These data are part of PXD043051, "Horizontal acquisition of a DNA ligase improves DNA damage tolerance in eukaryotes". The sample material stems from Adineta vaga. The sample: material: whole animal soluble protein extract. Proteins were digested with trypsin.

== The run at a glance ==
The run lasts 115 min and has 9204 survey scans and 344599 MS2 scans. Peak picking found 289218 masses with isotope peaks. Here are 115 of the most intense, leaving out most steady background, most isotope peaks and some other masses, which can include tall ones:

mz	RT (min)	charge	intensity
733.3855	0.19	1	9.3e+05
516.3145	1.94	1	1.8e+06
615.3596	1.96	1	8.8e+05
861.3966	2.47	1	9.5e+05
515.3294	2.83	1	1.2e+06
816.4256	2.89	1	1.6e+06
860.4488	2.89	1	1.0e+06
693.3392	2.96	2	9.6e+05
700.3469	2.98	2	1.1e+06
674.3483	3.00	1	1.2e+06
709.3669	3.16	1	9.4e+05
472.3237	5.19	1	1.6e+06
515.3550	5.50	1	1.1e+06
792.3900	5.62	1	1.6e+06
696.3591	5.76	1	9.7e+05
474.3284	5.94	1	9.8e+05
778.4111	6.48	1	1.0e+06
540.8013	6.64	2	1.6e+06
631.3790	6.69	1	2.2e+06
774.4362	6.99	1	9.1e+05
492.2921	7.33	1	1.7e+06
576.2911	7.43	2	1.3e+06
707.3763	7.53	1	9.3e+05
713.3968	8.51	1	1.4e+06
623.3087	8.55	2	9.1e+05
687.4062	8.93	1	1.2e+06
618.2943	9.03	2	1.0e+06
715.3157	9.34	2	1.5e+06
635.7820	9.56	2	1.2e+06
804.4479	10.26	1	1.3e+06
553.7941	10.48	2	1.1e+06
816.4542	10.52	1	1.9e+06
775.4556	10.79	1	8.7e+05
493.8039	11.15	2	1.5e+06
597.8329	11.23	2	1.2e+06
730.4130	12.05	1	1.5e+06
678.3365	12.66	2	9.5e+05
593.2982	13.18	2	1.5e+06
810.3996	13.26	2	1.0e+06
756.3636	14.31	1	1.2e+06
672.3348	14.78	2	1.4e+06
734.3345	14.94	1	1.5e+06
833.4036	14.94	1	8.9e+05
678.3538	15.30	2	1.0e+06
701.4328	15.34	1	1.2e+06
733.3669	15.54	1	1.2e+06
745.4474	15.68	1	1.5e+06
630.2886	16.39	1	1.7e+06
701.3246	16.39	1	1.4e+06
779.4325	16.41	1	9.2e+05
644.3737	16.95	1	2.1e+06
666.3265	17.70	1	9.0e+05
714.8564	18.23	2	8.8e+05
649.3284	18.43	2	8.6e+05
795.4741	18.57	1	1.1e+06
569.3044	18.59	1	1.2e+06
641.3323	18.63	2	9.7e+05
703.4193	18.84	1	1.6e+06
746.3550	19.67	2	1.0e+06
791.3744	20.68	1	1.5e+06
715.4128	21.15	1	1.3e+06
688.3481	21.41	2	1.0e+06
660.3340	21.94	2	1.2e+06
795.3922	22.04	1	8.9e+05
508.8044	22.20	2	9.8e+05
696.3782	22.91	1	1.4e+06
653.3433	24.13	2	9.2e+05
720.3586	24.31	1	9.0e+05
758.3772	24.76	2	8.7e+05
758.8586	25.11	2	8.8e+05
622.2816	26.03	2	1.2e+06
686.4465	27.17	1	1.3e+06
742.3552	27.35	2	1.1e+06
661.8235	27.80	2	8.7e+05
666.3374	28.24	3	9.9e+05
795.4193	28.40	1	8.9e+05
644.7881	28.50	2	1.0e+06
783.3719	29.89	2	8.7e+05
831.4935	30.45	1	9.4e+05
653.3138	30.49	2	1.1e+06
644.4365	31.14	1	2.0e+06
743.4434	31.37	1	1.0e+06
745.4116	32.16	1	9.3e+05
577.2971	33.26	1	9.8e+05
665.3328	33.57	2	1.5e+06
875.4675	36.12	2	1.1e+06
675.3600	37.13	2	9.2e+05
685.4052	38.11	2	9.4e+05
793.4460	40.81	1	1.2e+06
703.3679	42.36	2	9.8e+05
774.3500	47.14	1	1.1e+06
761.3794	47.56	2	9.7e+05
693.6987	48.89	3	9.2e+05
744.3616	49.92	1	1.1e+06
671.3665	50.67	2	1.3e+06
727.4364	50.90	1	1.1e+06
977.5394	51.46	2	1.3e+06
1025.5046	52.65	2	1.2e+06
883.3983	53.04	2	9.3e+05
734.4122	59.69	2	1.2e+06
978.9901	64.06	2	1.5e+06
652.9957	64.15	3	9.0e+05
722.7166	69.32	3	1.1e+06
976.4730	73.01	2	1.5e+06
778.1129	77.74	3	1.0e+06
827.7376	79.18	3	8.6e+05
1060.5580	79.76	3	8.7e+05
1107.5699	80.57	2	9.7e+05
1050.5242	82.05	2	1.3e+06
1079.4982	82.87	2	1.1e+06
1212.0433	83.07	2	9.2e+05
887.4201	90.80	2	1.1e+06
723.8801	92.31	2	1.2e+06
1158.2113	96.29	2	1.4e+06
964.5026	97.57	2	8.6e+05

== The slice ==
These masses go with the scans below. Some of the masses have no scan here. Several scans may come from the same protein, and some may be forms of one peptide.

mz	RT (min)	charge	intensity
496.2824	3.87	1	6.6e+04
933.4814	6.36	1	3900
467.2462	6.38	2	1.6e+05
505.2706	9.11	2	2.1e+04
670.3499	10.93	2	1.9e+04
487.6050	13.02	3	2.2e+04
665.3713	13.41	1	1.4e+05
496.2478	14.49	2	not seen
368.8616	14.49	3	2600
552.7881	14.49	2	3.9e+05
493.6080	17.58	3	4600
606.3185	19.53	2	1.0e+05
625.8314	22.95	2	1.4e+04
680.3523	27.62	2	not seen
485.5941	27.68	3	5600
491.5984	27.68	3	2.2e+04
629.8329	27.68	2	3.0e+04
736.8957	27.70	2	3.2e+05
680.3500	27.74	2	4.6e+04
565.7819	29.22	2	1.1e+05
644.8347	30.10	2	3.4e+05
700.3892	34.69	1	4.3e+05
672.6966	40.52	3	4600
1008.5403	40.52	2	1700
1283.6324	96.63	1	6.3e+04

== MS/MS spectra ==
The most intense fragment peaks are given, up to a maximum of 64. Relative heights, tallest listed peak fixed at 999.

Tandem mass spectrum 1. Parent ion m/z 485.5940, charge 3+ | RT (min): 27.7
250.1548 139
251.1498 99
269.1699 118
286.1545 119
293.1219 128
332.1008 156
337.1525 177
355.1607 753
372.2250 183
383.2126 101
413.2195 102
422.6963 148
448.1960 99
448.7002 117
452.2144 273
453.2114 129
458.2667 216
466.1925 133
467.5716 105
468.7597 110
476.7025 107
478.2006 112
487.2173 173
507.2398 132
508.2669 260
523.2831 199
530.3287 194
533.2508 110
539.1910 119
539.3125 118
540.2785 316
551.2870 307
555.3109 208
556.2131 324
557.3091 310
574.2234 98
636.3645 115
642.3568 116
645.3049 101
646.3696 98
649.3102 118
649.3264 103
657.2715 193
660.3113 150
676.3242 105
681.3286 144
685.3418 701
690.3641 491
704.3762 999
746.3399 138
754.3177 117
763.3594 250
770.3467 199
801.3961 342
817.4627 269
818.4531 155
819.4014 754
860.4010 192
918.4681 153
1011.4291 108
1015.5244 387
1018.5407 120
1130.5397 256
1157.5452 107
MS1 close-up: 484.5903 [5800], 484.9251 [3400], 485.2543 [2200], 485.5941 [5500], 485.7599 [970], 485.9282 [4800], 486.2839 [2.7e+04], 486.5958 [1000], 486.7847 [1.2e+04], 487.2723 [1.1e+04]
Candidates:
* LT[Dehydrated]KDPVEC[Carbamidomethyl]GNLVK [leaning, 65%]
* LTKD[Dehydrated]PVEC[Carbamidomethyl]GNLVK [doubtful, 20%]
Source protein: Succinate--CoA ligase [GDP-forming] subunit beta, mitochondrial (EDS130_LOCUS8621, A0A813XYJ7, Adineta ricciae)
Marked peaks (top candidate):
m/z 332.1008: internal C[Carbamidomethyl]GN
m/z 383.2126: b7^2
m/z 508.2669: y9^2
m/z 530.3287: y5
m/z 636.3645: b6
m/z 690.3641: y6
m/z 801.3961: y7-H2O
m/z 819.4014: y7
m/z 918.4681: y8
m/z 1015.5244: y9
m/z 1130.5397: y10

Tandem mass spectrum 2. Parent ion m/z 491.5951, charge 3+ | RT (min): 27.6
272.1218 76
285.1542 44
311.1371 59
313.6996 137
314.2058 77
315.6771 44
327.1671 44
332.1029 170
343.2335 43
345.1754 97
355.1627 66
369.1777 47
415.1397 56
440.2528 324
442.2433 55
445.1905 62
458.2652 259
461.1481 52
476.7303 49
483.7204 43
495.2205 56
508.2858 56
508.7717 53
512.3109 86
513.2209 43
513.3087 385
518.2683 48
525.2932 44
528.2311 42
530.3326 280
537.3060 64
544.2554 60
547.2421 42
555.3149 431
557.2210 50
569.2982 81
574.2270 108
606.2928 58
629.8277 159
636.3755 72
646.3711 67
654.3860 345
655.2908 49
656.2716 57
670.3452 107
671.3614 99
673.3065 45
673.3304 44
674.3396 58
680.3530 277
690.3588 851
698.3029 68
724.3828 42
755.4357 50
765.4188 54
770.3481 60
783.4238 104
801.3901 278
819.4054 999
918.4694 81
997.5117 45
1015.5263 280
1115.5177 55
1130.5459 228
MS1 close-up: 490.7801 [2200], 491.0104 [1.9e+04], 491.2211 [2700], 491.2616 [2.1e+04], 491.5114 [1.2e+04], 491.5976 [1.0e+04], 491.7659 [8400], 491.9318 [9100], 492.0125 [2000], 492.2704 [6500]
Candidates:
* LTKDPVEC[Carbamidomethyl]GNLVK [confident, 99%]
Source protein: Succinate--CoA ligase [GDP-forming] subunit beta, mitochondrial (EDS130_LOCUS8621, A0A813XYJ7, Adineta ricciae)
Marked peaks:
m/z 285.1542: internal GNL
m/z 327.1671: internal TKD-H2O
m/z 332.1029: internal C[Carbamidomethyl]GN
m/z 343.2335: b3
m/z 345.1754: internal TKD
m/z 440.2528: b4-H2O
m/z 445.1905: internal C[Carbamidomethyl]GNL
m/z 458.2652: b4
m/z 461.1481: internal EC[Carbamidomethyl]GN
m/z 513.3087: y5-NH3
m/z 530.3326: y5
m/z 537.3060: b5-H2O
m/z 555.3149: b5
m/z 629.8277: y11^2
m/z 636.3755: b6-H2O
m/z 654.3860: b6
m/z 673.3304: y6-NH3
m/z 680.3530: y12^2
m/z 690.3588: y6
m/z 755.4357: a7
m/z 765.4188: b7-H2O
m/z 783.4238: b7
m/z 801.3901: y7-H2O
m/z 819.4054: y7
m/z 918.4694: y8
m/z 997.5117: y9-H2O
m/z 1015.5263: y9
m/z 1130.5459: y10

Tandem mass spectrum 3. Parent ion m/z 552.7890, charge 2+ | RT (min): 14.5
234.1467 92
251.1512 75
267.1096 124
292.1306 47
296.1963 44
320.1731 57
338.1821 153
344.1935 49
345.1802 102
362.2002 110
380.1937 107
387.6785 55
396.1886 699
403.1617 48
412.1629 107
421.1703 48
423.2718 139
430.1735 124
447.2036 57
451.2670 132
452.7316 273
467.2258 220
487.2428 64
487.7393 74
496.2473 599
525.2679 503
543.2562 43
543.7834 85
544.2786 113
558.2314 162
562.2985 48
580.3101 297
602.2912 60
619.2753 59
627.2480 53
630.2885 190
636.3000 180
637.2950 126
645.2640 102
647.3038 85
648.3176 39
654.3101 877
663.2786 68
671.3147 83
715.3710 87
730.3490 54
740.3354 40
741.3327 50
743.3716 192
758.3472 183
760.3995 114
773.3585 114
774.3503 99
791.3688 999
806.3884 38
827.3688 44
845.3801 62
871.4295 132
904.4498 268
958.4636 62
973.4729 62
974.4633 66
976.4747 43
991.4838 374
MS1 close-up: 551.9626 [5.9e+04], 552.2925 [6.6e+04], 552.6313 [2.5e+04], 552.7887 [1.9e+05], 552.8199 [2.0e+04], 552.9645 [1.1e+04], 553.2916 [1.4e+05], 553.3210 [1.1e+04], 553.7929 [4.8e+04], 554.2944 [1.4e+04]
Candidates:
* ISLHEYQSK [confident, 99%]
Source protein: Succinate--CoA ligase [GDP-forming] subunit beta, mitochondrial (EDS130_LOCUS8621, A0A813XYJ7, Adineta ricciae)
Marked peaks:
m/z 234.1467: y2
m/z 251.1512: internal LH
m/z 267.1096: internal HE
m/z 292.1306: internal YQ
m/z 296.1963: b3-H2O
m/z 320.1731: internal SLH-H2O
m/z 338.1821: internal SLH
m/z 344.1935: y3-H2O
m/z 345.1802: y3-NH3
m/z 362.2002: y3
m/z 380.1937: internal LHE
m/z 387.6785: y6-NH3^2
m/z 396.1886: y6^2
m/z 403.1617: internal EYQ-H2O
m/z 412.1629: internal HEY-H2O
m/z 421.1703: internal EYQ
m/z 423.2718: a4
m/z 430.1735: internal HEY
m/z 451.2670: b4
m/z 452.7316: y7^2
m/z 467.2258: internal SLHE
m/z 487.2428: y8-H2O^2
m/z 496.2473: y8^2
m/z 525.2679: y4
m/z 543.2562: internal LHEY
m/z 543.7834: precursor-H2O^2
m/z 544.2786: precursor-NH3^2
m/z 558.2314: internal HEYQ
m/z 562.2985: b5-H2O
m/z 580.3101: b5
m/z 636.3000: y5-H2O
m/z 654.3101: y5
m/z 743.3716: b6
m/z 773.3585: y6-H2O
m/z 774.3503: y6-NH3
m/z 791.3688: y6
m/z 871.4295: b7
m/z 904.4498: y7
m/z 958.4636: b8
m/z 973.4729: y8-H2O
m/z 974.4633: y8-NH3
m/z 991.4838: y8

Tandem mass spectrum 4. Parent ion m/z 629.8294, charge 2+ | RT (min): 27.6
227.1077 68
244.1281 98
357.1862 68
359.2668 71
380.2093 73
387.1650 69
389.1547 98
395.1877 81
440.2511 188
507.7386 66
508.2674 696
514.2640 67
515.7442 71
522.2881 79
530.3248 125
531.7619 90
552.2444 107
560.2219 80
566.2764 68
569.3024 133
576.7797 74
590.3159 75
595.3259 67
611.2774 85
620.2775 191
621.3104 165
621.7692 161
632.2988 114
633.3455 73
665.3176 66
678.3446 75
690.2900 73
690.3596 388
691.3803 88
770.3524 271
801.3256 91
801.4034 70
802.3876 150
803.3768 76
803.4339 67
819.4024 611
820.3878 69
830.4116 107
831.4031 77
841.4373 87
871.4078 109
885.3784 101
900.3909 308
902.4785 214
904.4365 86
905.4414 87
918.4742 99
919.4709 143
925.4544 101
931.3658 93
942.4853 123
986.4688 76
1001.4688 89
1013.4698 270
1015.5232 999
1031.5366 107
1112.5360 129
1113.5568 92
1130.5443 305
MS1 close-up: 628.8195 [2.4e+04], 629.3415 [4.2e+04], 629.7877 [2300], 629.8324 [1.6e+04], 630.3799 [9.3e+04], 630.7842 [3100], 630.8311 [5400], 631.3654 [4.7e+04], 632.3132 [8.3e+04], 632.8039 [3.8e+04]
Against scan 2, the neutral mass is about 214.12 Da lighter. Shared peaks include that scan's y5, y6, y7, y8, y9 and y10. Moved by the same mass: that scan's b7 to 569.3024 (b5 here).
Candidates:
* KDPVEC[Carbamidomethyl]GNLVK [confident, 99%]
Source protein: Succinate--CoA ligase [GDP-forming] subunit beta, mitochondrial (EDS130_LOCUS8621, A0A813XYJ7, Adineta ricciae)
Marked peaks:
m/z 244.1281: b2
m/z 359.2668: y3
m/z 440.2511: b4
m/z 508.2674: y9^2
m/z 530.3248: y5
m/z 569.3024: b5
m/z 621.3104: precursor-NH3^2
m/z 690.3596: y6
m/z 801.4034: y7-H2O
m/z 802.3876: y7-NH3
m/z 819.4024: y7
m/z 900.3909: b8
m/z 918.4742: y8
m/z 1013.4698: b9
m/z 1015.5232: y9
m/z 1112.5360: b10
m/z 1130.5443: y10

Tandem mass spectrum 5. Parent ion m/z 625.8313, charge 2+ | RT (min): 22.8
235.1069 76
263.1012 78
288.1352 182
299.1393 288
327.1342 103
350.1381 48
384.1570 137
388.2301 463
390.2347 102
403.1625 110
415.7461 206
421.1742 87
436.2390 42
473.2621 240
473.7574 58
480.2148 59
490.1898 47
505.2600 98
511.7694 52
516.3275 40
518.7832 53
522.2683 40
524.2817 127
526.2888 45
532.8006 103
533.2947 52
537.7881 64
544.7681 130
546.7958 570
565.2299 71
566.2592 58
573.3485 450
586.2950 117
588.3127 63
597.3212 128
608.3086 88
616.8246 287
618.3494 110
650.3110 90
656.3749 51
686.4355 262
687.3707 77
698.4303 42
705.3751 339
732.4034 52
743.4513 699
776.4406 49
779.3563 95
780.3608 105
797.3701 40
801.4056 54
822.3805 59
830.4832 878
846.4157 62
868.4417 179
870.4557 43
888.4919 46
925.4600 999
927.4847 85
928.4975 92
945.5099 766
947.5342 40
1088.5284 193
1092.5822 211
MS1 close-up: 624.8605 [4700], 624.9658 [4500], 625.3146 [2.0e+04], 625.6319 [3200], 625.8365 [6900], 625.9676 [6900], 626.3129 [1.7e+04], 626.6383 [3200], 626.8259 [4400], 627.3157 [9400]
Candidates:
* GTFDSGLK[Carbamidomethyl]GGVR [leaning, 75%]
Source protein: Succinate--CoA ligase [GDP-forming] subunit beta, mitochondrial (EDS130_LOCUS8621, A0A813XYJ7, Adineta ricciae), if the peptide is right
Marked peaks:
m/z 235.1069: internal FD-CO
m/z 263.1012: internal FD
m/z 288.1352: b3-H2O
m/z 350.1381: internal FDS
m/z 388.2301: y4
m/z 403.1625: b4-H2O
m/z 415.7461: y8^2
m/z 421.1742: b4
m/z 473.2621: y9^2
m/z 490.1898: b5-H2O
m/z 537.7881: y10-H2O^2
m/z 546.7958: y10^2
m/z 565.2299: b6
m/z 573.3485: y5
m/z 588.3127: y11-H2O^2
m/z 597.3212: y11^2
m/z 616.8246: precursor-H2O^2
m/z 686.4355: y6
m/z 743.4513: y7
m/z 830.4832: y8
m/z 846.4157: b8-NH3
m/z 927.4847: y9-H2O
m/z 928.4975: y9-NH3
m/z 945.5099: y9
m/z 1092.5822: y10

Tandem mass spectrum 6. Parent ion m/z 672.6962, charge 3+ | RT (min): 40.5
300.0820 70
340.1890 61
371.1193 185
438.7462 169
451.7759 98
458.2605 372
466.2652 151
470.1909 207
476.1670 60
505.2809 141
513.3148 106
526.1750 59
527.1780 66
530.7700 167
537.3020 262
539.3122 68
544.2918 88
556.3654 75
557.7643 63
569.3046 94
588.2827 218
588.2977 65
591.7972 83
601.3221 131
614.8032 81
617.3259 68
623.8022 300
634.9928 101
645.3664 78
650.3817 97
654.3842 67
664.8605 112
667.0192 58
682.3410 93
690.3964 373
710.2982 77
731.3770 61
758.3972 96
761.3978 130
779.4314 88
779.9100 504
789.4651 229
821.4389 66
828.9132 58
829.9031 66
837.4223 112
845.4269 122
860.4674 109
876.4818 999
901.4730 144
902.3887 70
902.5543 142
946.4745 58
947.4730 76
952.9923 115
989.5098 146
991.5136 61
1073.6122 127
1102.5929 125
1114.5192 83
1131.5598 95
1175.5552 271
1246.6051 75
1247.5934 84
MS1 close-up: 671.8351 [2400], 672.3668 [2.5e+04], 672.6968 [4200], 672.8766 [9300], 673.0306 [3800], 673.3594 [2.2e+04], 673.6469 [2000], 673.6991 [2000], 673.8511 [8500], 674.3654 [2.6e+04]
Against scan 2, this peptide measures about 543.30 Da heavier. The peaks in common include scan 2's b4 and b6. Moved by the same mass, divided by the ion's charge: that scan's y5 to 1073.6122 (y9 here), y11^2 to 901.4730 (y15^2 here).
Candidates:
* LTKDPVEC[Carbamidomethyl]GNLVK[Carbamidomethyl]QMVK [fairly confident, 85%]
Source protein: Succinate--CoA ligase [GDP-forming] subunit beta, mitochondrial (EDS130_LOCUS8621, A0A813XYJ7, Adineta ricciae)
Marked peaks:
m/z 451.7759: y7^2
m/z 458.2605: b4
m/z 505.2809: y4
m/z 544.2918: internal VK[Carbamidomethyl]QM
m/z 557.7643: b10^2
m/z 617.3259: y10^2
m/z 634.9928: y16^3
m/z 654.3842: b6
m/z 667.0192: precursor-NH3^3
m/z 690.3964: y5
m/z 731.3770: y12^2
m/z 779.9100: y13^2
m/z 789.4651: y6
m/z 828.9132: y14-NH3^2
m/z 837.4223: y14^2
m/z 901.4730: y15^2
m/z 902.5543: y7
m/z 1073.6122: y9
m/z 1114.5192: b10

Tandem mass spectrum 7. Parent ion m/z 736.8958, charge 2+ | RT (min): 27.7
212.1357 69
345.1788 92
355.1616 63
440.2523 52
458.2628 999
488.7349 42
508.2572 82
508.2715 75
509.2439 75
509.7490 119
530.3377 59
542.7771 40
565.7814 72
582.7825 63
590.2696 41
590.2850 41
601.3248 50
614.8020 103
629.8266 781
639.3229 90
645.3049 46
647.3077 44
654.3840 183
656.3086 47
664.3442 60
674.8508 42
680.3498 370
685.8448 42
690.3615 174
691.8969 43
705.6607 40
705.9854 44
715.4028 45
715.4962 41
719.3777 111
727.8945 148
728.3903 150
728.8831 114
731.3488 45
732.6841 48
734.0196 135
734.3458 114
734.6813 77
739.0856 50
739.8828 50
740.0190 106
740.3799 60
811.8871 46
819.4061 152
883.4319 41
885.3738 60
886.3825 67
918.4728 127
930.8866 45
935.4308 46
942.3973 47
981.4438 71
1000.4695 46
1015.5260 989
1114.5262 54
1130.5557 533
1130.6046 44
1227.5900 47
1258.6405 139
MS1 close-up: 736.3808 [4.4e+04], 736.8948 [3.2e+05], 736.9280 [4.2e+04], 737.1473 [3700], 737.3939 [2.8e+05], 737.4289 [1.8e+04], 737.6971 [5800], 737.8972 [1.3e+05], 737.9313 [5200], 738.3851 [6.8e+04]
Same neutral mass as scan 2, at another charge and at about the same time. The peaks in common include scan 2's y5, y6, y7, y8, y9, y10, y11^2 and y12^2.
Candidates:
* LTKDPVEC[Carbamidomethyl]GNLVK [confident, 99%]
Source protein: Succinate--CoA ligase [GDP-forming] subunit beta, mitochondrial (EDS130_LOCUS8621, A0A813XYJ7, Adineta ricciae)
Marked peaks:
m/z 345.1788: internal TKD
m/z 440.2523: b4-H2O
m/z 458.2628: b4
m/z 508.2715: y9^2
m/z 530.3377: y5
m/z 565.7814: y10^2
m/z 629.8266: y11^2
m/z 654.3840: b6
m/z 680.3498: y12^2
m/z 690.3615: y6
m/z 727.8945: precursor-H2O^2
m/z 728.3903: precursor-NH3^2
m/z 819.4061: y7
m/z 918.4728: y8
m/z 1000.4695: b9
m/z 1015.5260: y9
m/z 1114.5262: b10
m/z 1130.5557: y10
m/z 1227.5900: b11
m/z 1258.6405: y11

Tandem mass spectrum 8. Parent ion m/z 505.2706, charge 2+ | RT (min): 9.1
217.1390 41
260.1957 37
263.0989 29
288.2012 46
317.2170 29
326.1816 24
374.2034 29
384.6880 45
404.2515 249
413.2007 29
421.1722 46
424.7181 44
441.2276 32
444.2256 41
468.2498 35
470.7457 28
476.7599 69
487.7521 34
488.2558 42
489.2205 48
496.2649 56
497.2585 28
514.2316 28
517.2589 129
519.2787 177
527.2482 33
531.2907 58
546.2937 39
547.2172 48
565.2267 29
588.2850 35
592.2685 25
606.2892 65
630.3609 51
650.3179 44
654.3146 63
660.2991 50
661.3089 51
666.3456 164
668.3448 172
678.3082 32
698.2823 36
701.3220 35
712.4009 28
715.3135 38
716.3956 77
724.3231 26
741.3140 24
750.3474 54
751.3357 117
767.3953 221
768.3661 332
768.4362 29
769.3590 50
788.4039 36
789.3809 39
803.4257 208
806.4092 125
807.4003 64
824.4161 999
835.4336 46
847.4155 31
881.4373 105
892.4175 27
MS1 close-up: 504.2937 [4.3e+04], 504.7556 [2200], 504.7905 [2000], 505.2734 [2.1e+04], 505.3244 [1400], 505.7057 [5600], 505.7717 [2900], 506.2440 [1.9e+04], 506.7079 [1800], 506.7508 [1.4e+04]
Candidates:
* GKGTFDSGLK [confident, 99%]
Source protein: Succinate--CoA ligase [GDP-forming] subunit beta, mitochondrial (EDS130_LOCUS8621, A0A813XYJ7, Adineta ricciae)
Marked peaks:
m/z 260.1957: y2
m/z 317.2170: y3
m/z 326.1816: b4-H2O
m/z 404.2515: y4
m/z 421.1722: internal GTFD
m/z 468.2498: y9-NH3^2
m/z 476.7599: y9^2
m/z 496.2649: precursor-H2O^2
m/z 519.2787: y5
m/z 588.2850: b6-H2O
m/z 606.2892: b6
m/z 666.3456: y6
m/z 750.3474: b8
m/z 767.3953: y7
m/z 806.4092: y8-H2O
m/z 824.4161: y8

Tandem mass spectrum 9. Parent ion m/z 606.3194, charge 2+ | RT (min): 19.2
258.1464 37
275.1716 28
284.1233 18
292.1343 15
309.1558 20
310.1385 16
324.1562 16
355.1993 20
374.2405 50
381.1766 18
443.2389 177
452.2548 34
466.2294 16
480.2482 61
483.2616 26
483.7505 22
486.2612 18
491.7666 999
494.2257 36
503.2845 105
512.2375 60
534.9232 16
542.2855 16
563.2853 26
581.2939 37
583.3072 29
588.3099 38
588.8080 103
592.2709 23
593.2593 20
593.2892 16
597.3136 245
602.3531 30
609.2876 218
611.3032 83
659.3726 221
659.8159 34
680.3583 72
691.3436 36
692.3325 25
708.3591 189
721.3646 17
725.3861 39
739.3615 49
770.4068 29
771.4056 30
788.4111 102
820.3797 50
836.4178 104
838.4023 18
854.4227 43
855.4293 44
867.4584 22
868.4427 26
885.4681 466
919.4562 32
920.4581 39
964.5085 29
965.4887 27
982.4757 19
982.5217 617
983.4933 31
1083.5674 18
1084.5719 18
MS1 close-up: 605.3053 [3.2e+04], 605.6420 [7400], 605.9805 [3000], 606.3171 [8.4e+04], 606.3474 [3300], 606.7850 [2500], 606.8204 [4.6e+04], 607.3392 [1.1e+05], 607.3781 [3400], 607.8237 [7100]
Candidates:
* QTPPEGVEVQK [confident, 99%]
Source protein: Succinate--CoA ligase [GDP-forming] subunit beta, mitochondrial (EDS130_LOCUS8621, A0A813XYJ7, Adineta ricciae)
Marked peaks:
m/z 258.1464: y2-NH3
m/z 275.1716: y2
m/z 284.1233: internal PEG
m/z 309.1558: b3-H2O
m/z 310.1385: b3-NH3
m/z 324.1562: internal PPE
m/z 374.2405: y3
m/z 381.1766: internal PPEG
m/z 443.2389: y8^2
m/z 480.2482: internal PPEGV
m/z 486.2612: y4-NH3
m/z 491.7666: y9^2
m/z 503.2845: y4
m/z 512.2375: internal PEGVE
m/z 542.2855: y10^2
m/z 592.2709: b6-H2O
m/z 593.2593: b6-NH3
m/z 597.3136: precursor-H2O^2
m/z 602.3531: y5
m/z 609.2876: internal PPEGVE
m/z 611.3032: internal PEGVEV
m/z 659.3726: y6
m/z 691.3436: b7-H2O
m/z 692.3325: b7-NH3
m/z 770.4068: y7-H2O
m/z 788.4111: y7
m/z 820.3797: b8-H2O
m/z 838.4023: b8
m/z 867.4584: y8-H2O
m/z 868.4427: y8-NH3
m/z 885.4681: y8
m/z 919.4562: b9-H2O
m/z 964.5085: y9-H2O
m/z 965.4887: y9-NH3
m/z 982.5217: y9
m/z 1083.5674: y10
m/z 1084.5719: y10 M+1

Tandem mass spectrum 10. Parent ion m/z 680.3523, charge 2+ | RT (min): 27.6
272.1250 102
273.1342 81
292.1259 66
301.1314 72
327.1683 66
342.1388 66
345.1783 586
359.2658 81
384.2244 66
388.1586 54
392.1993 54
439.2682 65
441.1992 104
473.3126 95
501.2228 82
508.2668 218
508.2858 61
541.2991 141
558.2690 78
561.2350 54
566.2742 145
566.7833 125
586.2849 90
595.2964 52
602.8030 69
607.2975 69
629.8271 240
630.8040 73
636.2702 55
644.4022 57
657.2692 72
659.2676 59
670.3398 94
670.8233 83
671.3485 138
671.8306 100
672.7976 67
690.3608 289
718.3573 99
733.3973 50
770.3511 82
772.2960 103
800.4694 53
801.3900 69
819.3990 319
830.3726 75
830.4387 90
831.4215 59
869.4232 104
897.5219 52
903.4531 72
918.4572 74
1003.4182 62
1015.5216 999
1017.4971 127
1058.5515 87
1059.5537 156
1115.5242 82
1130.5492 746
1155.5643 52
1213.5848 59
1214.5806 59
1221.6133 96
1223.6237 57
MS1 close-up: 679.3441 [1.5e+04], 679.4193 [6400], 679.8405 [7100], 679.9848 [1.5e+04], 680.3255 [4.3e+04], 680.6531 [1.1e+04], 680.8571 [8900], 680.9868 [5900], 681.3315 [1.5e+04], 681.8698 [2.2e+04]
Compared with scan 4, this peptide measures about 101.05 Da heavier. Shared peaks include scan 4's y3, y6, y7, y9, y9^2 and y10. Moved by the same mass: that scan's b2 to 345.1783 (b3 here), b4 to 541.2991 (b5 here), b5 to 670.3398 (b6 here), b10 to 1213.5848 (b11 here).
Candidates:
* TKDPVEC[Carbamidomethyl]GNLVK [confident, 99%]
Source protein: Succinate--CoA ligase [GDP-forming] subunit beta, mitochondrial (EDS130_LOCUS8621, A0A813XYJ7, Adineta ricciae)
Marked peaks:
m/z 327.1683: b3-H2O
m/z 345.1783: b3
m/z 359.2658: y3
m/z 384.2244: internal GNLV
m/z 441.1992: internal DPVE
m/z 473.3126: y4
m/z 501.2228: b9^2
m/z 508.2668: y9^2
m/z 541.2991: b5
m/z 607.2975: b11^2
m/z 629.8271: y11^2
m/z 657.2692: internal PVEC[Carbamidomethyl]GN
m/z 670.3398: b6
m/z 671.3485: precursor-H2O^2
m/z 671.8306: precursor-NH3^2
m/z 690.3608: y6
m/z 801.3900: y7-H2O
m/z 819.3990: y7
m/z 830.3726: b7
m/z 1015.5216: y9
m/z 1130.5492: y10
m/z 1213.5848: b11
m/z 1214.5806: b11 M+1

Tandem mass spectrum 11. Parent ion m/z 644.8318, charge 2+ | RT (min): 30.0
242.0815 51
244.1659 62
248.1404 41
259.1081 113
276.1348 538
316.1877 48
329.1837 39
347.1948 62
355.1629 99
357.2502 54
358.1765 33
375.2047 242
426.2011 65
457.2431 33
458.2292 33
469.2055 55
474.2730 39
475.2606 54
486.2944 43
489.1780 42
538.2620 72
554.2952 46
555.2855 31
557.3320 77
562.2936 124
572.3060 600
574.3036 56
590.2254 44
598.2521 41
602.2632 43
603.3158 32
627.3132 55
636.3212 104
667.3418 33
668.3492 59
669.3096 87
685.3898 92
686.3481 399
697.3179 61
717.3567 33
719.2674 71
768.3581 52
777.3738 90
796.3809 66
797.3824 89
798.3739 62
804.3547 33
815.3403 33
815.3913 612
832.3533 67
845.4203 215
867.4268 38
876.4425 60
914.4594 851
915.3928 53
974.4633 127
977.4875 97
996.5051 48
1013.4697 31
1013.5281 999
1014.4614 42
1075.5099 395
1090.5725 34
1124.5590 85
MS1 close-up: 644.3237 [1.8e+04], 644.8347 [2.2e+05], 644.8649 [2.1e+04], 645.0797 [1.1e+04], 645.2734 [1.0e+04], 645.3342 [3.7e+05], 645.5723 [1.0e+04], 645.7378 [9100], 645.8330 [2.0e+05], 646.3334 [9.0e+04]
Candidates: unassigned

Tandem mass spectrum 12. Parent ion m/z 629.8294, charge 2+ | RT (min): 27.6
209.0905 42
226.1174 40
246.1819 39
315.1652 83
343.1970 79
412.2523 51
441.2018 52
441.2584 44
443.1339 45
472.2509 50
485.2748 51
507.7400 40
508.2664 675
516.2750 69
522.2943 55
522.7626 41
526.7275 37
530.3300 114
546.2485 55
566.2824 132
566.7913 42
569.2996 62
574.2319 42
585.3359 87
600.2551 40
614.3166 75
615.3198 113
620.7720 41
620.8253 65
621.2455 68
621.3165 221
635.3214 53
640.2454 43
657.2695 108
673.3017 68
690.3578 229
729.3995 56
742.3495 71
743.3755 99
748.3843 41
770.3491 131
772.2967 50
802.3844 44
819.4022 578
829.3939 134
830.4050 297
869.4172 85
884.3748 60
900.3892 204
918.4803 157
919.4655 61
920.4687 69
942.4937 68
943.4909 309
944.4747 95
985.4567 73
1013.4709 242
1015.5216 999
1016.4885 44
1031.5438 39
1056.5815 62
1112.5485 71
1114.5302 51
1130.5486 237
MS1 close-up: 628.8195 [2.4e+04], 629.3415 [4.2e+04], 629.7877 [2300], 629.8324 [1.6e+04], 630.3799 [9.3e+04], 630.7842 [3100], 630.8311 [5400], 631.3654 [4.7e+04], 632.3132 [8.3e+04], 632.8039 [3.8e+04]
The same precursor as scan 4 and at about the same time. Shared peaks include scan 4's b10, y5, y6, y7, y8, y9, y9^2 and y10.
Candidates:
* KDPVEC[Carbamidomethyl]GNLVK [confident, 99%]
Source protein: Succinate--CoA ligase [GDP-forming] subunit beta, mitochondrial (EDS130_LOCUS8621, A0A813XYJ7, Adineta ricciae)
Marked peaks:
m/z 226.1174: b2-H2O
m/z 246.1819: y2
m/z 441.2018: internal DPVE
m/z 508.2664: y9^2
m/z 530.3300: y5
m/z 569.2996: b5
m/z 620.8253: precursor-H2O^2
m/z 621.3165: precursor-NH3^2
m/z 657.2695: internal PVEC[Carbamidomethyl]GN
m/z 690.3578: y6
m/z 802.3844: y7-NH3
m/z 819.4022: y7
m/z 900.3892: b8
m/z 918.4803: y8
m/z 1013.4709: b9
m/z 1015.5216: y9
m/z 1112.5485: b10
m/z 1130.5486: y10

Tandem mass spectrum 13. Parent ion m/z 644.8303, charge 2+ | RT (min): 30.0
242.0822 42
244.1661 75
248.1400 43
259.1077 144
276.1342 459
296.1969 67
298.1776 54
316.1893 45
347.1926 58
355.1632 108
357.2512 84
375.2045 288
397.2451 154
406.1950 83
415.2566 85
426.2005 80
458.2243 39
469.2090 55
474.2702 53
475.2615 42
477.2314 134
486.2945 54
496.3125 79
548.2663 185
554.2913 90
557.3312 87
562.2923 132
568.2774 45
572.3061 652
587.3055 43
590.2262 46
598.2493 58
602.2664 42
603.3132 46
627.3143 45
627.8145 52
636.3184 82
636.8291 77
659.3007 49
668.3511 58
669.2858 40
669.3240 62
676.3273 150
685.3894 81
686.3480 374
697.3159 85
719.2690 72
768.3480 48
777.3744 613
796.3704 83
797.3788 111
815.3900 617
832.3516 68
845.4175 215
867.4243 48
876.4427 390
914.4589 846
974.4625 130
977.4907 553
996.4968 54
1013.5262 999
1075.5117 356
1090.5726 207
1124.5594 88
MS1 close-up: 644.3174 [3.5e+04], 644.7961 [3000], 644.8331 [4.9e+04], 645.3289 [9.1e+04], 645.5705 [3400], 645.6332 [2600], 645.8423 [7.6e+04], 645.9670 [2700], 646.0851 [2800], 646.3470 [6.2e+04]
Candidates: unassigned

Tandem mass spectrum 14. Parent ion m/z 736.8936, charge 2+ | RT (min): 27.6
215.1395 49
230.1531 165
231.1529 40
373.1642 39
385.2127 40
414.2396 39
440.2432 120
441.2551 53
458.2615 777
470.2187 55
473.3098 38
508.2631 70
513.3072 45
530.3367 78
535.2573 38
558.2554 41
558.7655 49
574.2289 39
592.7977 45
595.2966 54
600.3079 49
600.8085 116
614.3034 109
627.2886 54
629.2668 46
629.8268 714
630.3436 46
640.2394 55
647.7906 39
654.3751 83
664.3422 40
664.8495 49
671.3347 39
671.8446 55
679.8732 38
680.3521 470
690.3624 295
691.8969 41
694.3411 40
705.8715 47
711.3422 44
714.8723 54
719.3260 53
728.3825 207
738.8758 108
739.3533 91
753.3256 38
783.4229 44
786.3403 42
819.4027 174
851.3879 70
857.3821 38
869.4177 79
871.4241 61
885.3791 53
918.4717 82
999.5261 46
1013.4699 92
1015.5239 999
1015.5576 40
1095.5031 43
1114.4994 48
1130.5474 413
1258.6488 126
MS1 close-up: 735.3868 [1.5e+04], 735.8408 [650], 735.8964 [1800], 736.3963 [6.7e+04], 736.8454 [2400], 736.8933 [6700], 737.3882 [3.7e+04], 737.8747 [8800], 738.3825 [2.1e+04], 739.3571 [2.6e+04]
The same precursor as scan 7 and at about the same time. The peaks in common include scan 7's y7, y8, y9, y9^2, y10, y11, y11^2 and y12^2.
Candidates:
* LTKDPVEC[Carbamidomethyl]GNLVK [confident, 99%]
Source protein: Succinate--CoA ligase [GDP-forming] subunit beta, mitochondrial (EDS130_LOCUS8621, A0A813XYJ7, Adineta ricciae)
Marked peaks:
m/z 215.1395: b2
m/z 440.2432: b4-H2O
m/z 458.2615: b4
m/z 473.3098: y4
m/z 508.2631: y9^2
m/z 513.3072: y5-NH3
m/z 530.3367: y5
m/z 614.3034: b11^2
m/z 629.8268: y11^2
m/z 654.3751: b6
m/z 671.3347: y12-H2O^2
m/z 671.8446: y12-NH3^2
m/z 680.3521: y12^2
m/z 690.3624: y6
m/z 728.3825: precursor-NH3^2
m/z 783.4229: b7
m/z 819.4027: y7
m/z 918.4717: y8
m/z 1015.5239: y9
m/z 1130.5474: y10
m/z 1258.6488: y11

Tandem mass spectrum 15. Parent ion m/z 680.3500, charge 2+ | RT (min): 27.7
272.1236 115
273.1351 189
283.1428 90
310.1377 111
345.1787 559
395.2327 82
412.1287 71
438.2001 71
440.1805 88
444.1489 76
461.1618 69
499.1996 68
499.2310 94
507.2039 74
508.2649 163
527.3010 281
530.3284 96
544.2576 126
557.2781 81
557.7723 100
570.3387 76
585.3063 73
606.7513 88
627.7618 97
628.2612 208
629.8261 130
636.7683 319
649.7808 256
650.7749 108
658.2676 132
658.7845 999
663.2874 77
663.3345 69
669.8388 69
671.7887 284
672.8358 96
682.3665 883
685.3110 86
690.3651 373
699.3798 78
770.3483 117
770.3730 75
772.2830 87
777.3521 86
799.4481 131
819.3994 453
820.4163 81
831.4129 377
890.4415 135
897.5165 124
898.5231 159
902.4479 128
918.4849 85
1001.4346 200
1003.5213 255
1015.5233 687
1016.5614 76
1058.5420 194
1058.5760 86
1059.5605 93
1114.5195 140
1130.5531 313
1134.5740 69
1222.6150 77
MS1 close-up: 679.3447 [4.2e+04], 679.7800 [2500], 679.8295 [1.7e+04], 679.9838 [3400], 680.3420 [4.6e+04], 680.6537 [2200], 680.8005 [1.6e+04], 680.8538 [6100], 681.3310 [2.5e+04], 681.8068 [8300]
The same precursor as scan 10 and at about the same time. The peaks in common include scan 10's b3, y6, y7, y9, y9^2, y10 and y11^2.
Candidates:
* TKDPVEC[Carbamidomethyl]GNLVK [confident, 99%]
Source protein: Succinate--CoA ligase [GDP-forming] subunit beta, mitochondrial (EDS130_LOCUS8621, A0A813XYJ7, Adineta ricciae)
Marked peaks:
m/z 345.1787: b3
m/z 508.2649: y9^2
m/z 530.3284: y5
m/z 629.8261: y11^2
m/z 690.3651: y6
m/z 819.3994: y7
m/z 1001.4346: b9
m/z 1015.5233: y9
m/z 1114.5195: b10
m/z 1130.5531: y10

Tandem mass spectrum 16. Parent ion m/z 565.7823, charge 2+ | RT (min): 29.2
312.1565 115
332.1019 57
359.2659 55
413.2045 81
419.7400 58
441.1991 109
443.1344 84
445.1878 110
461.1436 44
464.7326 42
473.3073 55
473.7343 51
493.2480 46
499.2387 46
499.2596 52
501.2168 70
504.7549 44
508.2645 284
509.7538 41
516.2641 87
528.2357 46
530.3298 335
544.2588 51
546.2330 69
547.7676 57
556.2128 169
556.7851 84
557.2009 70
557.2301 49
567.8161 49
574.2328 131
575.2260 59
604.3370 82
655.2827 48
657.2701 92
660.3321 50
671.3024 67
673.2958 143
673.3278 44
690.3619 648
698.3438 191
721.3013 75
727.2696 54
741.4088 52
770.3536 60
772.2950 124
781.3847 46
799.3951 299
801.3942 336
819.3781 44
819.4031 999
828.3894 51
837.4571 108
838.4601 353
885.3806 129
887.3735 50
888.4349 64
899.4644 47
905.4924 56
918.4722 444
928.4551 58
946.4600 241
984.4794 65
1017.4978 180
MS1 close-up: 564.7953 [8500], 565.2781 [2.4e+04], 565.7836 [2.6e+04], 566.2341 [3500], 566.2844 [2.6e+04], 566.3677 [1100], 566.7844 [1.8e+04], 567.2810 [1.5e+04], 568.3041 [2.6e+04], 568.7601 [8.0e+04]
Against scan 4, this peptide measures about 128.09 Da lighter. Recurring here: scan 4's y3, y5, y6, y7, y8 and y9^2. Moved by the same mass: scan 4's b4 to 312.1565 (b3 here), b5 to 441.1991 (b4 here), b8 to 772.2950 (b7 here), b9 to 885.3806 (b8 here).
Candidates:
* DPVEC[Carbamidomethyl]GNLVK [confident, 99%]
Source protein: Succinate--CoA ligase [GDP-forming] subunit beta, mitochondrial (EDS130_LOCUS8621, A0A813XYJ7, Adineta ricciae)
Marked peaks:
m/z 312.1565: b3
m/z 332.1019: internal C[Carbamidomethyl]GN
m/z 359.2659: y3
m/z 413.2045: a4
m/z 441.1991: b4
m/z 445.1878: internal C[Carbamidomethyl]GNL
m/z 461.1436: internal EC[Carbamidomethyl]GN
m/z 473.3073: y4
m/z 499.2596: y9-H2O^2
m/z 508.2645: y9^2
m/z 530.3298: y5
m/z 657.2701: internal PVEC[Carbamidomethyl]GN
m/z 690.3619: y6
m/z 772.2950: b7
m/z 801.3942: y7-H2O
m/z 819.4031: y7
m/z 885.3806: b8
m/z 918.4722: y8

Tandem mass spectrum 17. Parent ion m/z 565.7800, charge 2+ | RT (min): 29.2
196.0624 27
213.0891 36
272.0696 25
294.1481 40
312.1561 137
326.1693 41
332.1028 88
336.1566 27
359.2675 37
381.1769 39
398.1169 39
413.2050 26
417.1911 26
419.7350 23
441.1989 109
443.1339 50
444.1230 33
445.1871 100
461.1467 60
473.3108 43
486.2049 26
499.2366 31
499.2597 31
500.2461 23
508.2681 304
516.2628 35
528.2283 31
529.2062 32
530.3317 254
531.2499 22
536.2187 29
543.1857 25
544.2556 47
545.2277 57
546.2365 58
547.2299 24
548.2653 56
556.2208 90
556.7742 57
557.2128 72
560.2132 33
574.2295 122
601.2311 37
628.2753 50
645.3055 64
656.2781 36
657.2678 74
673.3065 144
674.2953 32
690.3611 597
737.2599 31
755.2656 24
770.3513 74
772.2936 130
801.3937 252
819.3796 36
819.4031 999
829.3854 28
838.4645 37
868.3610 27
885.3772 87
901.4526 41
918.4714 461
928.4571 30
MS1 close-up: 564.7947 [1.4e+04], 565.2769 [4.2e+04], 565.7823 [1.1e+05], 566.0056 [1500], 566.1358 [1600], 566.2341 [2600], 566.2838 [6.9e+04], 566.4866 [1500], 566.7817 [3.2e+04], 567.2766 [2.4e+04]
The same precursor as scan 16 and at about the same time. The peaks in common include that scan's b8, y3, y4, y5, y6, y7, y8 and y9^2.
Candidates:
* DPVEC[Carbamidomethyl]GNLVK [confident, 99%]
Source protein: Succinate--CoA ligase [GDP-forming] subunit beta, mitochondrial (EDS130_LOCUS8621, A0A813XYJ7, Adineta ricciae)
Marked peaks:
m/z 213.0891: b2
m/z 294.1481: b3-H2O
m/z 312.1561: b3
m/z 326.1693: internal PVE
m/z 332.1028: internal C[Carbamidomethyl]GN
m/z 359.2675: y3
m/z 413.2050: a4
m/z 441.1989: b4
m/z 445.1871: internal C[Carbamidomethyl]GNL
m/z 461.1467: internal EC[Carbamidomethyl]GN
m/z 473.3108: y4
m/z 486.2049: internal PVEC[Carbamidomethyl]
m/z 499.2597: y9-H2O^2
m/z 508.2681: y9^2
m/z 530.3317: y5
m/z 556.7742: precursor-H2O^2
m/z 601.2311: b5
m/z 657.2678: internal PVEC[Carbamidomethyl]GN
m/z 690.3611: y6
m/z 755.2656: b7-NH3
m/z 772.2936: b7
m/z 801.3937: y7-H2O
m/z 819.4031: y7
m/z 868.3610: b8-NH3
m/z 885.3772: b8
m/z 901.4526: y8-NH3
m/z 918.4714: y8

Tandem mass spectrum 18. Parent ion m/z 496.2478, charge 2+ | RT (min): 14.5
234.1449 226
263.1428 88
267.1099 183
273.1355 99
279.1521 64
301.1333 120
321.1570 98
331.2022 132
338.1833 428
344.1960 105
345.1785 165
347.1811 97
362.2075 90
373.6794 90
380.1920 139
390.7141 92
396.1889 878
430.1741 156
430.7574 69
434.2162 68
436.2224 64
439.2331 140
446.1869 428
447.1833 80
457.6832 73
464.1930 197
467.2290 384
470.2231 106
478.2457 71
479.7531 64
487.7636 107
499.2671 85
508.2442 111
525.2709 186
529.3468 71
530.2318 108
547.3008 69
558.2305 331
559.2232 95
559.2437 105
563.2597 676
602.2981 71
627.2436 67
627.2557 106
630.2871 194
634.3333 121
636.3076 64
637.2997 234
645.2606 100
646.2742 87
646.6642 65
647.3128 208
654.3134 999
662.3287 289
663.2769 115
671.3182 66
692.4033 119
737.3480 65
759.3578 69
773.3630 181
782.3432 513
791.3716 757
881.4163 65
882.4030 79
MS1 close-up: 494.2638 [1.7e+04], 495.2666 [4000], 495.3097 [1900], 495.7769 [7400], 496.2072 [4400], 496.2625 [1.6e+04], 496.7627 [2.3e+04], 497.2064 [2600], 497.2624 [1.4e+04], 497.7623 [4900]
Against scan 3, this peptide measures about 113.08 Da lighter. Shared peaks include that scan's y2, y3, y4, y5, y6 and y6^2. Shifted by that mass: scan 3's b4 to 338.1833 (b3 here), b5 to 467.2290 (b4 here), b6 to 630.2871 (b5 here).
Candidates:
* SLHEYQSK [confident, 99%]
Source protein: Succinate--CoA ligase [GDP-forming] subunit beta, mitochondrial (EDS130_LOCUS8621, A0A813XYJ7, Adineta ricciae)
Marked peaks:
m/z 234.1449: y2
m/z 267.1099: internal HE
m/z 338.1833: b3
m/z 344.1960: y3-H2O
m/z 345.1785: y3-NH3
m/z 362.2075: y3
m/z 380.1920: internal LHE
m/z 396.1889: y6^2
m/z 430.1741: internal HEY
m/z 439.2331: a4
m/z 467.2290: b4
m/z 508.2442: y4-NH3
m/z 525.2709: y4
m/z 558.2305: internal HEYQ
m/z 602.2981: a5
m/z 630.2871: b5
m/z 636.3076: y5-H2O
m/z 654.3134: y5
m/z 773.3630: y6-H2O
m/z 791.3716: y6

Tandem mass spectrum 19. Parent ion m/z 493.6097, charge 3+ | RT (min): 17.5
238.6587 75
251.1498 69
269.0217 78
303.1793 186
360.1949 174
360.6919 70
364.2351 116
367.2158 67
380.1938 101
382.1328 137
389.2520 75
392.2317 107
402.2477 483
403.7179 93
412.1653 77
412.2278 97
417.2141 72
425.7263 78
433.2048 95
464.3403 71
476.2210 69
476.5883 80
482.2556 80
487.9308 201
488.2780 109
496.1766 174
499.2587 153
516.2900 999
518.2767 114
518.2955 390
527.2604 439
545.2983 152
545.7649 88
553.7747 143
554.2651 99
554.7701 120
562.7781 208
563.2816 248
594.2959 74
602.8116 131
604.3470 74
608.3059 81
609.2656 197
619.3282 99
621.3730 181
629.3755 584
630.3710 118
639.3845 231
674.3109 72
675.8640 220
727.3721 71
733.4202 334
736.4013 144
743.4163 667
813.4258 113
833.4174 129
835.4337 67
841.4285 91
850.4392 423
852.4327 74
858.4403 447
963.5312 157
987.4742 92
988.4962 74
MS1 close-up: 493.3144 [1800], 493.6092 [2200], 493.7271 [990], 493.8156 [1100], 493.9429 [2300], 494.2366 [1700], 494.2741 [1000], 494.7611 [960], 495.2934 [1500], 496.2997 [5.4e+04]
Candidates:
* KILDENHLNVQR [fairly confident, 95%]
* KILDEHNLNVQR [doubtful, 5%]
Source protein: a variant or close relative of Succinate--CoA ligase [GDP-forming] subunit beta, mitochondrial (EDS130_LOCUS8621, A0A813XYJ7, Adineta ricciae)
Marked peaks (top candidate):
m/z 303.1793: y2
m/z 402.2477: y3
m/z 417.2141: b7-NH3^2
m/z 425.7263: b7^2
m/z 487.9308: precursor-NH3^3
m/z 499.2587: y4-NH3
m/z 516.2900: y4
m/z 553.7747: y9-H2O^2
m/z 554.2651: y9-NH3^2
m/z 554.7701: y9-NH3^2 M+1
m/z 562.7781: y9^2
m/z 563.2816: y9^2 M+1
m/z 629.3755: y5
m/z 675.8640: y11^2
m/z 833.4174: b7-NH3
m/z 850.4392: b7
m/z 963.5312: b8

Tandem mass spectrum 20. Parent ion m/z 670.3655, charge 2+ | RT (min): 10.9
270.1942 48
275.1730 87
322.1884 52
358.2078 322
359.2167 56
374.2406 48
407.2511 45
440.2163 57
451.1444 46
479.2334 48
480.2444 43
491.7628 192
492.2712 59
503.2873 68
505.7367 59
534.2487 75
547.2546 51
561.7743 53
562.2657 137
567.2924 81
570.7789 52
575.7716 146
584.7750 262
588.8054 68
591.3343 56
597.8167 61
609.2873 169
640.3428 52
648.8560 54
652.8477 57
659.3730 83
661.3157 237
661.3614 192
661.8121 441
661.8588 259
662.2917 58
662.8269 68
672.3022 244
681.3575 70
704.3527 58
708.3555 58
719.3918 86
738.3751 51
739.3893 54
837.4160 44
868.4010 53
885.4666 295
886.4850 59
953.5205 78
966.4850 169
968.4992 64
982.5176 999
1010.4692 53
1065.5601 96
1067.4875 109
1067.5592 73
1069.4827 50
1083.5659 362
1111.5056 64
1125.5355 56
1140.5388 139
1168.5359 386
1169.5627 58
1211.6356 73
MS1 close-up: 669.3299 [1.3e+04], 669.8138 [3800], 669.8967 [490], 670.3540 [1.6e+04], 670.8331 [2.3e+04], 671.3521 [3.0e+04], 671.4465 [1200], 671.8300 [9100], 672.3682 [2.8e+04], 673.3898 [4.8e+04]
Relative to scan 9, this peptide measures about 128.09 Da heavier. Shared peaks include scan 9's y2, y3, y4, y6, y8, y9, y9^2 and y10. Moved by the same mass: scan 9's b8 to 966.4850 (b9 here).
Candidates:
* KQTPPEGVEVQK [confident, 99%]
Source protein: Succinate--CoA ligase [GDP-forming] subunit beta, mitochondrial (EDS130_LOCUS8621, A0A813XYJ7, Adineta ricciae)
Marked peaks:
m/z 275.1730: y2
m/z 358.2078: b3
m/z 374.2406: y3
m/z 480.2444: internal PPEGV
m/z 491.7628: y9^2
m/z 503.2873: y4
m/z 588.8054: b11-NH3^2
m/z 609.2873: internal PPEGVE
m/z 659.3730: y6
m/z 661.3614: precursor-H2O^2
m/z 661.8588: precursor-NH3^2
m/z 681.3575: b6
m/z 738.3751: b7
m/z 885.4666: y8
m/z 966.4850: b9
m/z 982.5176: y9
m/z 1065.5601: b10
m/z 1083.5659: y10
m/z 1211.6356: y11

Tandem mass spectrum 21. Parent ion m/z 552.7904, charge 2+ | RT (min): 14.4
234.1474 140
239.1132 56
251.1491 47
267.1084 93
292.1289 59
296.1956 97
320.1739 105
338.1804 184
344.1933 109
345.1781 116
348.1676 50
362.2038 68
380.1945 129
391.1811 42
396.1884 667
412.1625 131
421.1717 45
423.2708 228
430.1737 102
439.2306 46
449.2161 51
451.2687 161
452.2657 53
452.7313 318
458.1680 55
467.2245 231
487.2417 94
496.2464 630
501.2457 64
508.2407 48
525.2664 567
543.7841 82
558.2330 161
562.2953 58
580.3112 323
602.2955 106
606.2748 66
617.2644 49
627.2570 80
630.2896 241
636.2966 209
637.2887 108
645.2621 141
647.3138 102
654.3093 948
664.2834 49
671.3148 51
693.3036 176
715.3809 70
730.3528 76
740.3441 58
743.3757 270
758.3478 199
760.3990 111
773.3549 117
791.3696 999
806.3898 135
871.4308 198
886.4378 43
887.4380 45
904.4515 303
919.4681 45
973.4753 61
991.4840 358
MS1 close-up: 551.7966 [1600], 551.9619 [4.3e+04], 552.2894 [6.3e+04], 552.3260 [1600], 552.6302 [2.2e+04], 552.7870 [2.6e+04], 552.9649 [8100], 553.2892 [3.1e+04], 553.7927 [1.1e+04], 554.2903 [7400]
The same precursor as scan 3 and at about the same time. The peaks in common include that scan's y4, y5, y6, y6^2, y7, y7^2, y8 and y8^2.
Candidates:
* ISLHEYQSK [confident, 99%]
Source protein: Succinate--CoA ligase [GDP-forming] subunit beta, mitochondrial (EDS130_LOCUS8621, A0A813XYJ7, Adineta ricciae)
Marked peaks:
m/z 234.1474: y2
m/z 239.1132: internal HE-CO
m/z 251.1491: internal LH
m/z 267.1084: internal HE
m/z 292.1289: internal YQ
m/z 296.1956: b3-H2O
m/z 320.1739: internal SLH-H2O
m/z 338.1804: internal SLH
m/z 344.1933: y3-H2O
m/z 345.1781: y3-NH3
m/z 362.2038: y3
m/z 380.1945: internal LHE
m/z 396.1884: y6^2
m/z 412.1625: internal HEY-H2O
m/z 421.1717: internal EYQ
m/z 423.2708: a4
m/z 430.1737: internal HEY
m/z 451.2687: b4
m/z 452.7313: y7^2
m/z 467.2245: internal SLHE
m/z 487.2417: y8-H2O^2
m/z 496.2464: y8^2
m/z 508.2407: y4-NH3
m/z 525.2664: y4
m/z 543.7841: precursor-H2O^2
m/z 558.2330: internal HEYQ
m/z 562.2953: b5-H2O
m/z 580.3112: b5
m/z 636.2966: y5-H2O
m/z 637.2887: y5-NH3
m/z 654.3093: y5
m/z 715.3809: a6
m/z 743.3757: b6
m/z 773.3549: y6-H2O
m/z 791.3696: y6
m/z 871.4308: b7
m/z 886.4378: y7-H2O
m/z 887.4380: y7-NH3
m/z 904.4515: y7
m/z 973.4753: y8-H2O
m/z 991.4840: y8

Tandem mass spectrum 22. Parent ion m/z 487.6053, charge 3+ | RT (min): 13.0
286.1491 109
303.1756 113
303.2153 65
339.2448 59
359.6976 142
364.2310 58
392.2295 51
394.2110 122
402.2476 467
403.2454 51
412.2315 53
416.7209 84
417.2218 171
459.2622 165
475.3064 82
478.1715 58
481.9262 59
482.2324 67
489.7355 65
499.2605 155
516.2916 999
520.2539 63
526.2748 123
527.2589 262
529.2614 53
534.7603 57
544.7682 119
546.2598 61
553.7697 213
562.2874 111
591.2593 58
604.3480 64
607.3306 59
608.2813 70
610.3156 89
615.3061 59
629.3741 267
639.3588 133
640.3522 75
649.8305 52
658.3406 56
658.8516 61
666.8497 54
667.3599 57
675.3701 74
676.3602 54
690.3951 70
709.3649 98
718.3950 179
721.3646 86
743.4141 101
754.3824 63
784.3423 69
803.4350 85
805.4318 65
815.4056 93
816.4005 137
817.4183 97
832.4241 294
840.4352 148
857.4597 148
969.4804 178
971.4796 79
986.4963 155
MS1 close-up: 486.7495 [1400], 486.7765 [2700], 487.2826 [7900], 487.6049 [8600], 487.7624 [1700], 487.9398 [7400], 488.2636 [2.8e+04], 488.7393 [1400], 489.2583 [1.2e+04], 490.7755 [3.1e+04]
Candidates:
* KILD[Dehydrated]ENHLNVQR [tentative, 45%]
* KILDE[Dehydrated]NHLNVQR [tentative, 40%]
Source protein: a variant or close relative of Succinate--CoA ligase [GDP-forming] subunit beta, mitochondrial (EDS130_LOCUS8621, A0A813XYJ7, Adineta ricciae)
Marked peaks (top candidate):
m/z 286.1491: y2-NH3
m/z 303.1756: y2
m/z 402.2476: y3
m/z 416.7209: b7^2
m/z 478.1715: internal D[Dehydrated]ENH
m/z 481.9262: precursor-NH3^3
m/z 499.2605: y4-NH3
m/z 516.2916: y4
m/z 544.7682: y9-H2O^2
m/z 553.7697: y9^2
m/z 610.3156: y10^2
m/z 629.3741: y5
m/z 658.3406: y11-NH3^2
m/z 666.8497: y11^2
m/z 815.4056: b7-NH3
m/z 832.4241: b7

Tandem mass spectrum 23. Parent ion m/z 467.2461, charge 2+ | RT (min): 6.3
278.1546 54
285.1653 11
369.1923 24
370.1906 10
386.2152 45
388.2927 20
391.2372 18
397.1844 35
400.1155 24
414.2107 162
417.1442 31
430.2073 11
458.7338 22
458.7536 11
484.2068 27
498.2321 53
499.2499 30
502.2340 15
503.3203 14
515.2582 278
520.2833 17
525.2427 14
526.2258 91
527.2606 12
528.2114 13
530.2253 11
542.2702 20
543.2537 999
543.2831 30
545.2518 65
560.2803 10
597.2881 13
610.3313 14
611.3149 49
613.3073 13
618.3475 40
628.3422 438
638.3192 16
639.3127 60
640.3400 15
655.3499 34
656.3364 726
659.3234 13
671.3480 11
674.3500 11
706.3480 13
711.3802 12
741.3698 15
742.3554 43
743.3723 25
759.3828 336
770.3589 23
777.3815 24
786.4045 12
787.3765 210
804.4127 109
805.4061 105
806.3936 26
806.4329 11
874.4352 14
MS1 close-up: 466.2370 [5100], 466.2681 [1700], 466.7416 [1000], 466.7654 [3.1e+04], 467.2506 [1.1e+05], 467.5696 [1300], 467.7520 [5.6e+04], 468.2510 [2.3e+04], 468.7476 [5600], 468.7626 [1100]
Candidates:
* RAGEELMK [confident, 99%]
Source protein: Succinate--CoA ligase [GDP-forming] subunit beta, mitochondrial (EDS130_LOCUS8621, A0A813XYJ7, Adineta ricciae)
Marked peaks:
m/z 278.1546: y2
m/z 285.1653: b3
m/z 386.2152: a4
m/z 391.2372: y3
m/z 397.1844: b4-NH3
m/z 414.2107: b4
m/z 458.7338: precursor-NH3^2
m/z 515.2582: a5
m/z 520.2833: y4
m/z 525.2427: b5-H2O
m/z 526.2258: b5-NH3
m/z 543.2537: b5
m/z 628.3422: a6
m/z 638.3192: b6-H2O
m/z 639.3127: b6-NH3
m/z 656.3364: b6
m/z 706.3480: y6
m/z 759.3828: a7
m/z 770.3589: b7-NH3
m/z 777.3815: y7
m/z 787.3765: b7

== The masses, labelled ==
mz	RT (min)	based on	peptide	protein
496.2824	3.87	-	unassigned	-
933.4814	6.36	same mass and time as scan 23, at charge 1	RAGEELMK	Succinate--CoA ligase [GDP-forming] subunit beta, mitochondrial (A0A813XYJ7)
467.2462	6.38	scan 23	RAGEELMK	Succinate--CoA ligase [GDP-forming] subunit beta, mitochondrial (A0A813XYJ7)
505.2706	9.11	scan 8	GKGTFDSGLK	Succinate--CoA ligase [GDP-forming] subunit beta, mitochondrial (A0A813XYJ7)
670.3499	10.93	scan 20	KQTPPEGVEVQK	Succinate--CoA ligase [GDP-forming] subunit beta, mitochondrial (A0A813XYJ7)
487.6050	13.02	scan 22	KILD[Dehydrated]ENHLNVQR (site uncertain)	a variant or close relative of Succinate--CoA ligase [GDP-forming] subunit beta, mitochondrial (A0A813XYJ7)
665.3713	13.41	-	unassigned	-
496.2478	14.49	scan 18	SLHEYQSK	Succinate--CoA ligase [GDP-forming] subunit beta, mitochondrial (A0A813XYJ7)
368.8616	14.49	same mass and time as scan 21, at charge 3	ISLHEYQSK	Succinate--CoA ligase [GDP-forming] subunit beta, mitochondrial (A0A813XYJ7)
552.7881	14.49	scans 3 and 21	ISLHEYQSK	Succinate--CoA ligase [GDP-forming] subunit beta, mitochondrial (A0A813XYJ7)
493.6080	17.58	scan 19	KILDENHLNVQR	a variant or close relative of Succinate--CoA ligase [GDP-forming] subunit beta, mitochondrial (A0A813XYJ7)
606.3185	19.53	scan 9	QTPPEGVEVQK	Succinate--CoA ligase [GDP-forming] subunit beta, mitochondrial (A0A813XYJ7)
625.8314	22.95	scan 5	GTFDSGLK[Carbamidomethyl]GGVR (uncertain)	Succinate--CoA ligase [GDP-forming] subunit beta, mitochondrial (A0A813XYJ7), if the peptide is right
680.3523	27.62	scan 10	TKDPVEC[Carbamidomethyl]GNLVK	Succinate--CoA ligase [GDP-forming] subunit beta, mitochondrial (A0A813XYJ7)
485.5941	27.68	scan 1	LT[Dehydrated]KDPVEC[Carbamidomethyl]GNLVK (site uncertain)	Succinate--CoA ligase [GDP-forming] subunit beta, mitochondrial (A0A813XYJ7)
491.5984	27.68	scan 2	LTKDPVEC[Carbamidomethyl]GNLVK	Succinate--CoA ligase [GDP-forming] subunit beta, mitochondrial (A0A813XYJ7)
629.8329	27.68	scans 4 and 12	KDPVEC[Carbamidomethyl]GNLVK	Succinate--CoA ligase [GDP-forming] subunit beta, mitochondrial (A0A813XYJ7)
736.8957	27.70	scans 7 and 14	LTKDPVEC[Carbamidomethyl]GNLVK	Succinate--CoA ligase [GDP-forming] subunit beta, mitochondrial (A0A813XYJ7)
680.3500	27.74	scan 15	TKDPVEC[Carbamidomethyl]GNLVK	Succinate--CoA ligase [GDP-forming] subunit beta, mitochondrial (A0A813XYJ7)
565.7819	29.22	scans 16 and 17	DPVEC[Carbamidomethyl]GNLVK	Succinate--CoA ligase [GDP-forming] subunit beta, mitochondrial (A0A813XYJ7)
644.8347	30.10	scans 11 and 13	unassigned	-
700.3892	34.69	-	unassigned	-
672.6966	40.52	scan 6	LTKDPVEC[Carbamidomethyl]GNLVK[Carbamidomethyl]QMVK	Succinate--CoA ligase [GDP-forming] subunit beta, mitochondrial (A0A813XYJ7)
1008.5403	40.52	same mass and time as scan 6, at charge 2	LTKDPVEC[Carbamidomethyl]GNLVK[Carbamidomethyl]QMVK	Succinate--CoA ligase [GDP-forming] subunit beta, mitochondrial (A0A813XYJ7)
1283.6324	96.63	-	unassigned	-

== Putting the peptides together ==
- Scans 1, 2, 3, 4, 6, 7, 8, 9, 10, 12, 14, 15, 16, 17, 18, 19, 20, 21, 22 and 23: 12 peptides of Succinate--CoA ligase [GDP-forming] subunit beta, mitochondrial (EDS130_LOCUS8621, A0A813XYJ7, Adineta ricciae) or of its close relatives. Scan 5 may belong here too.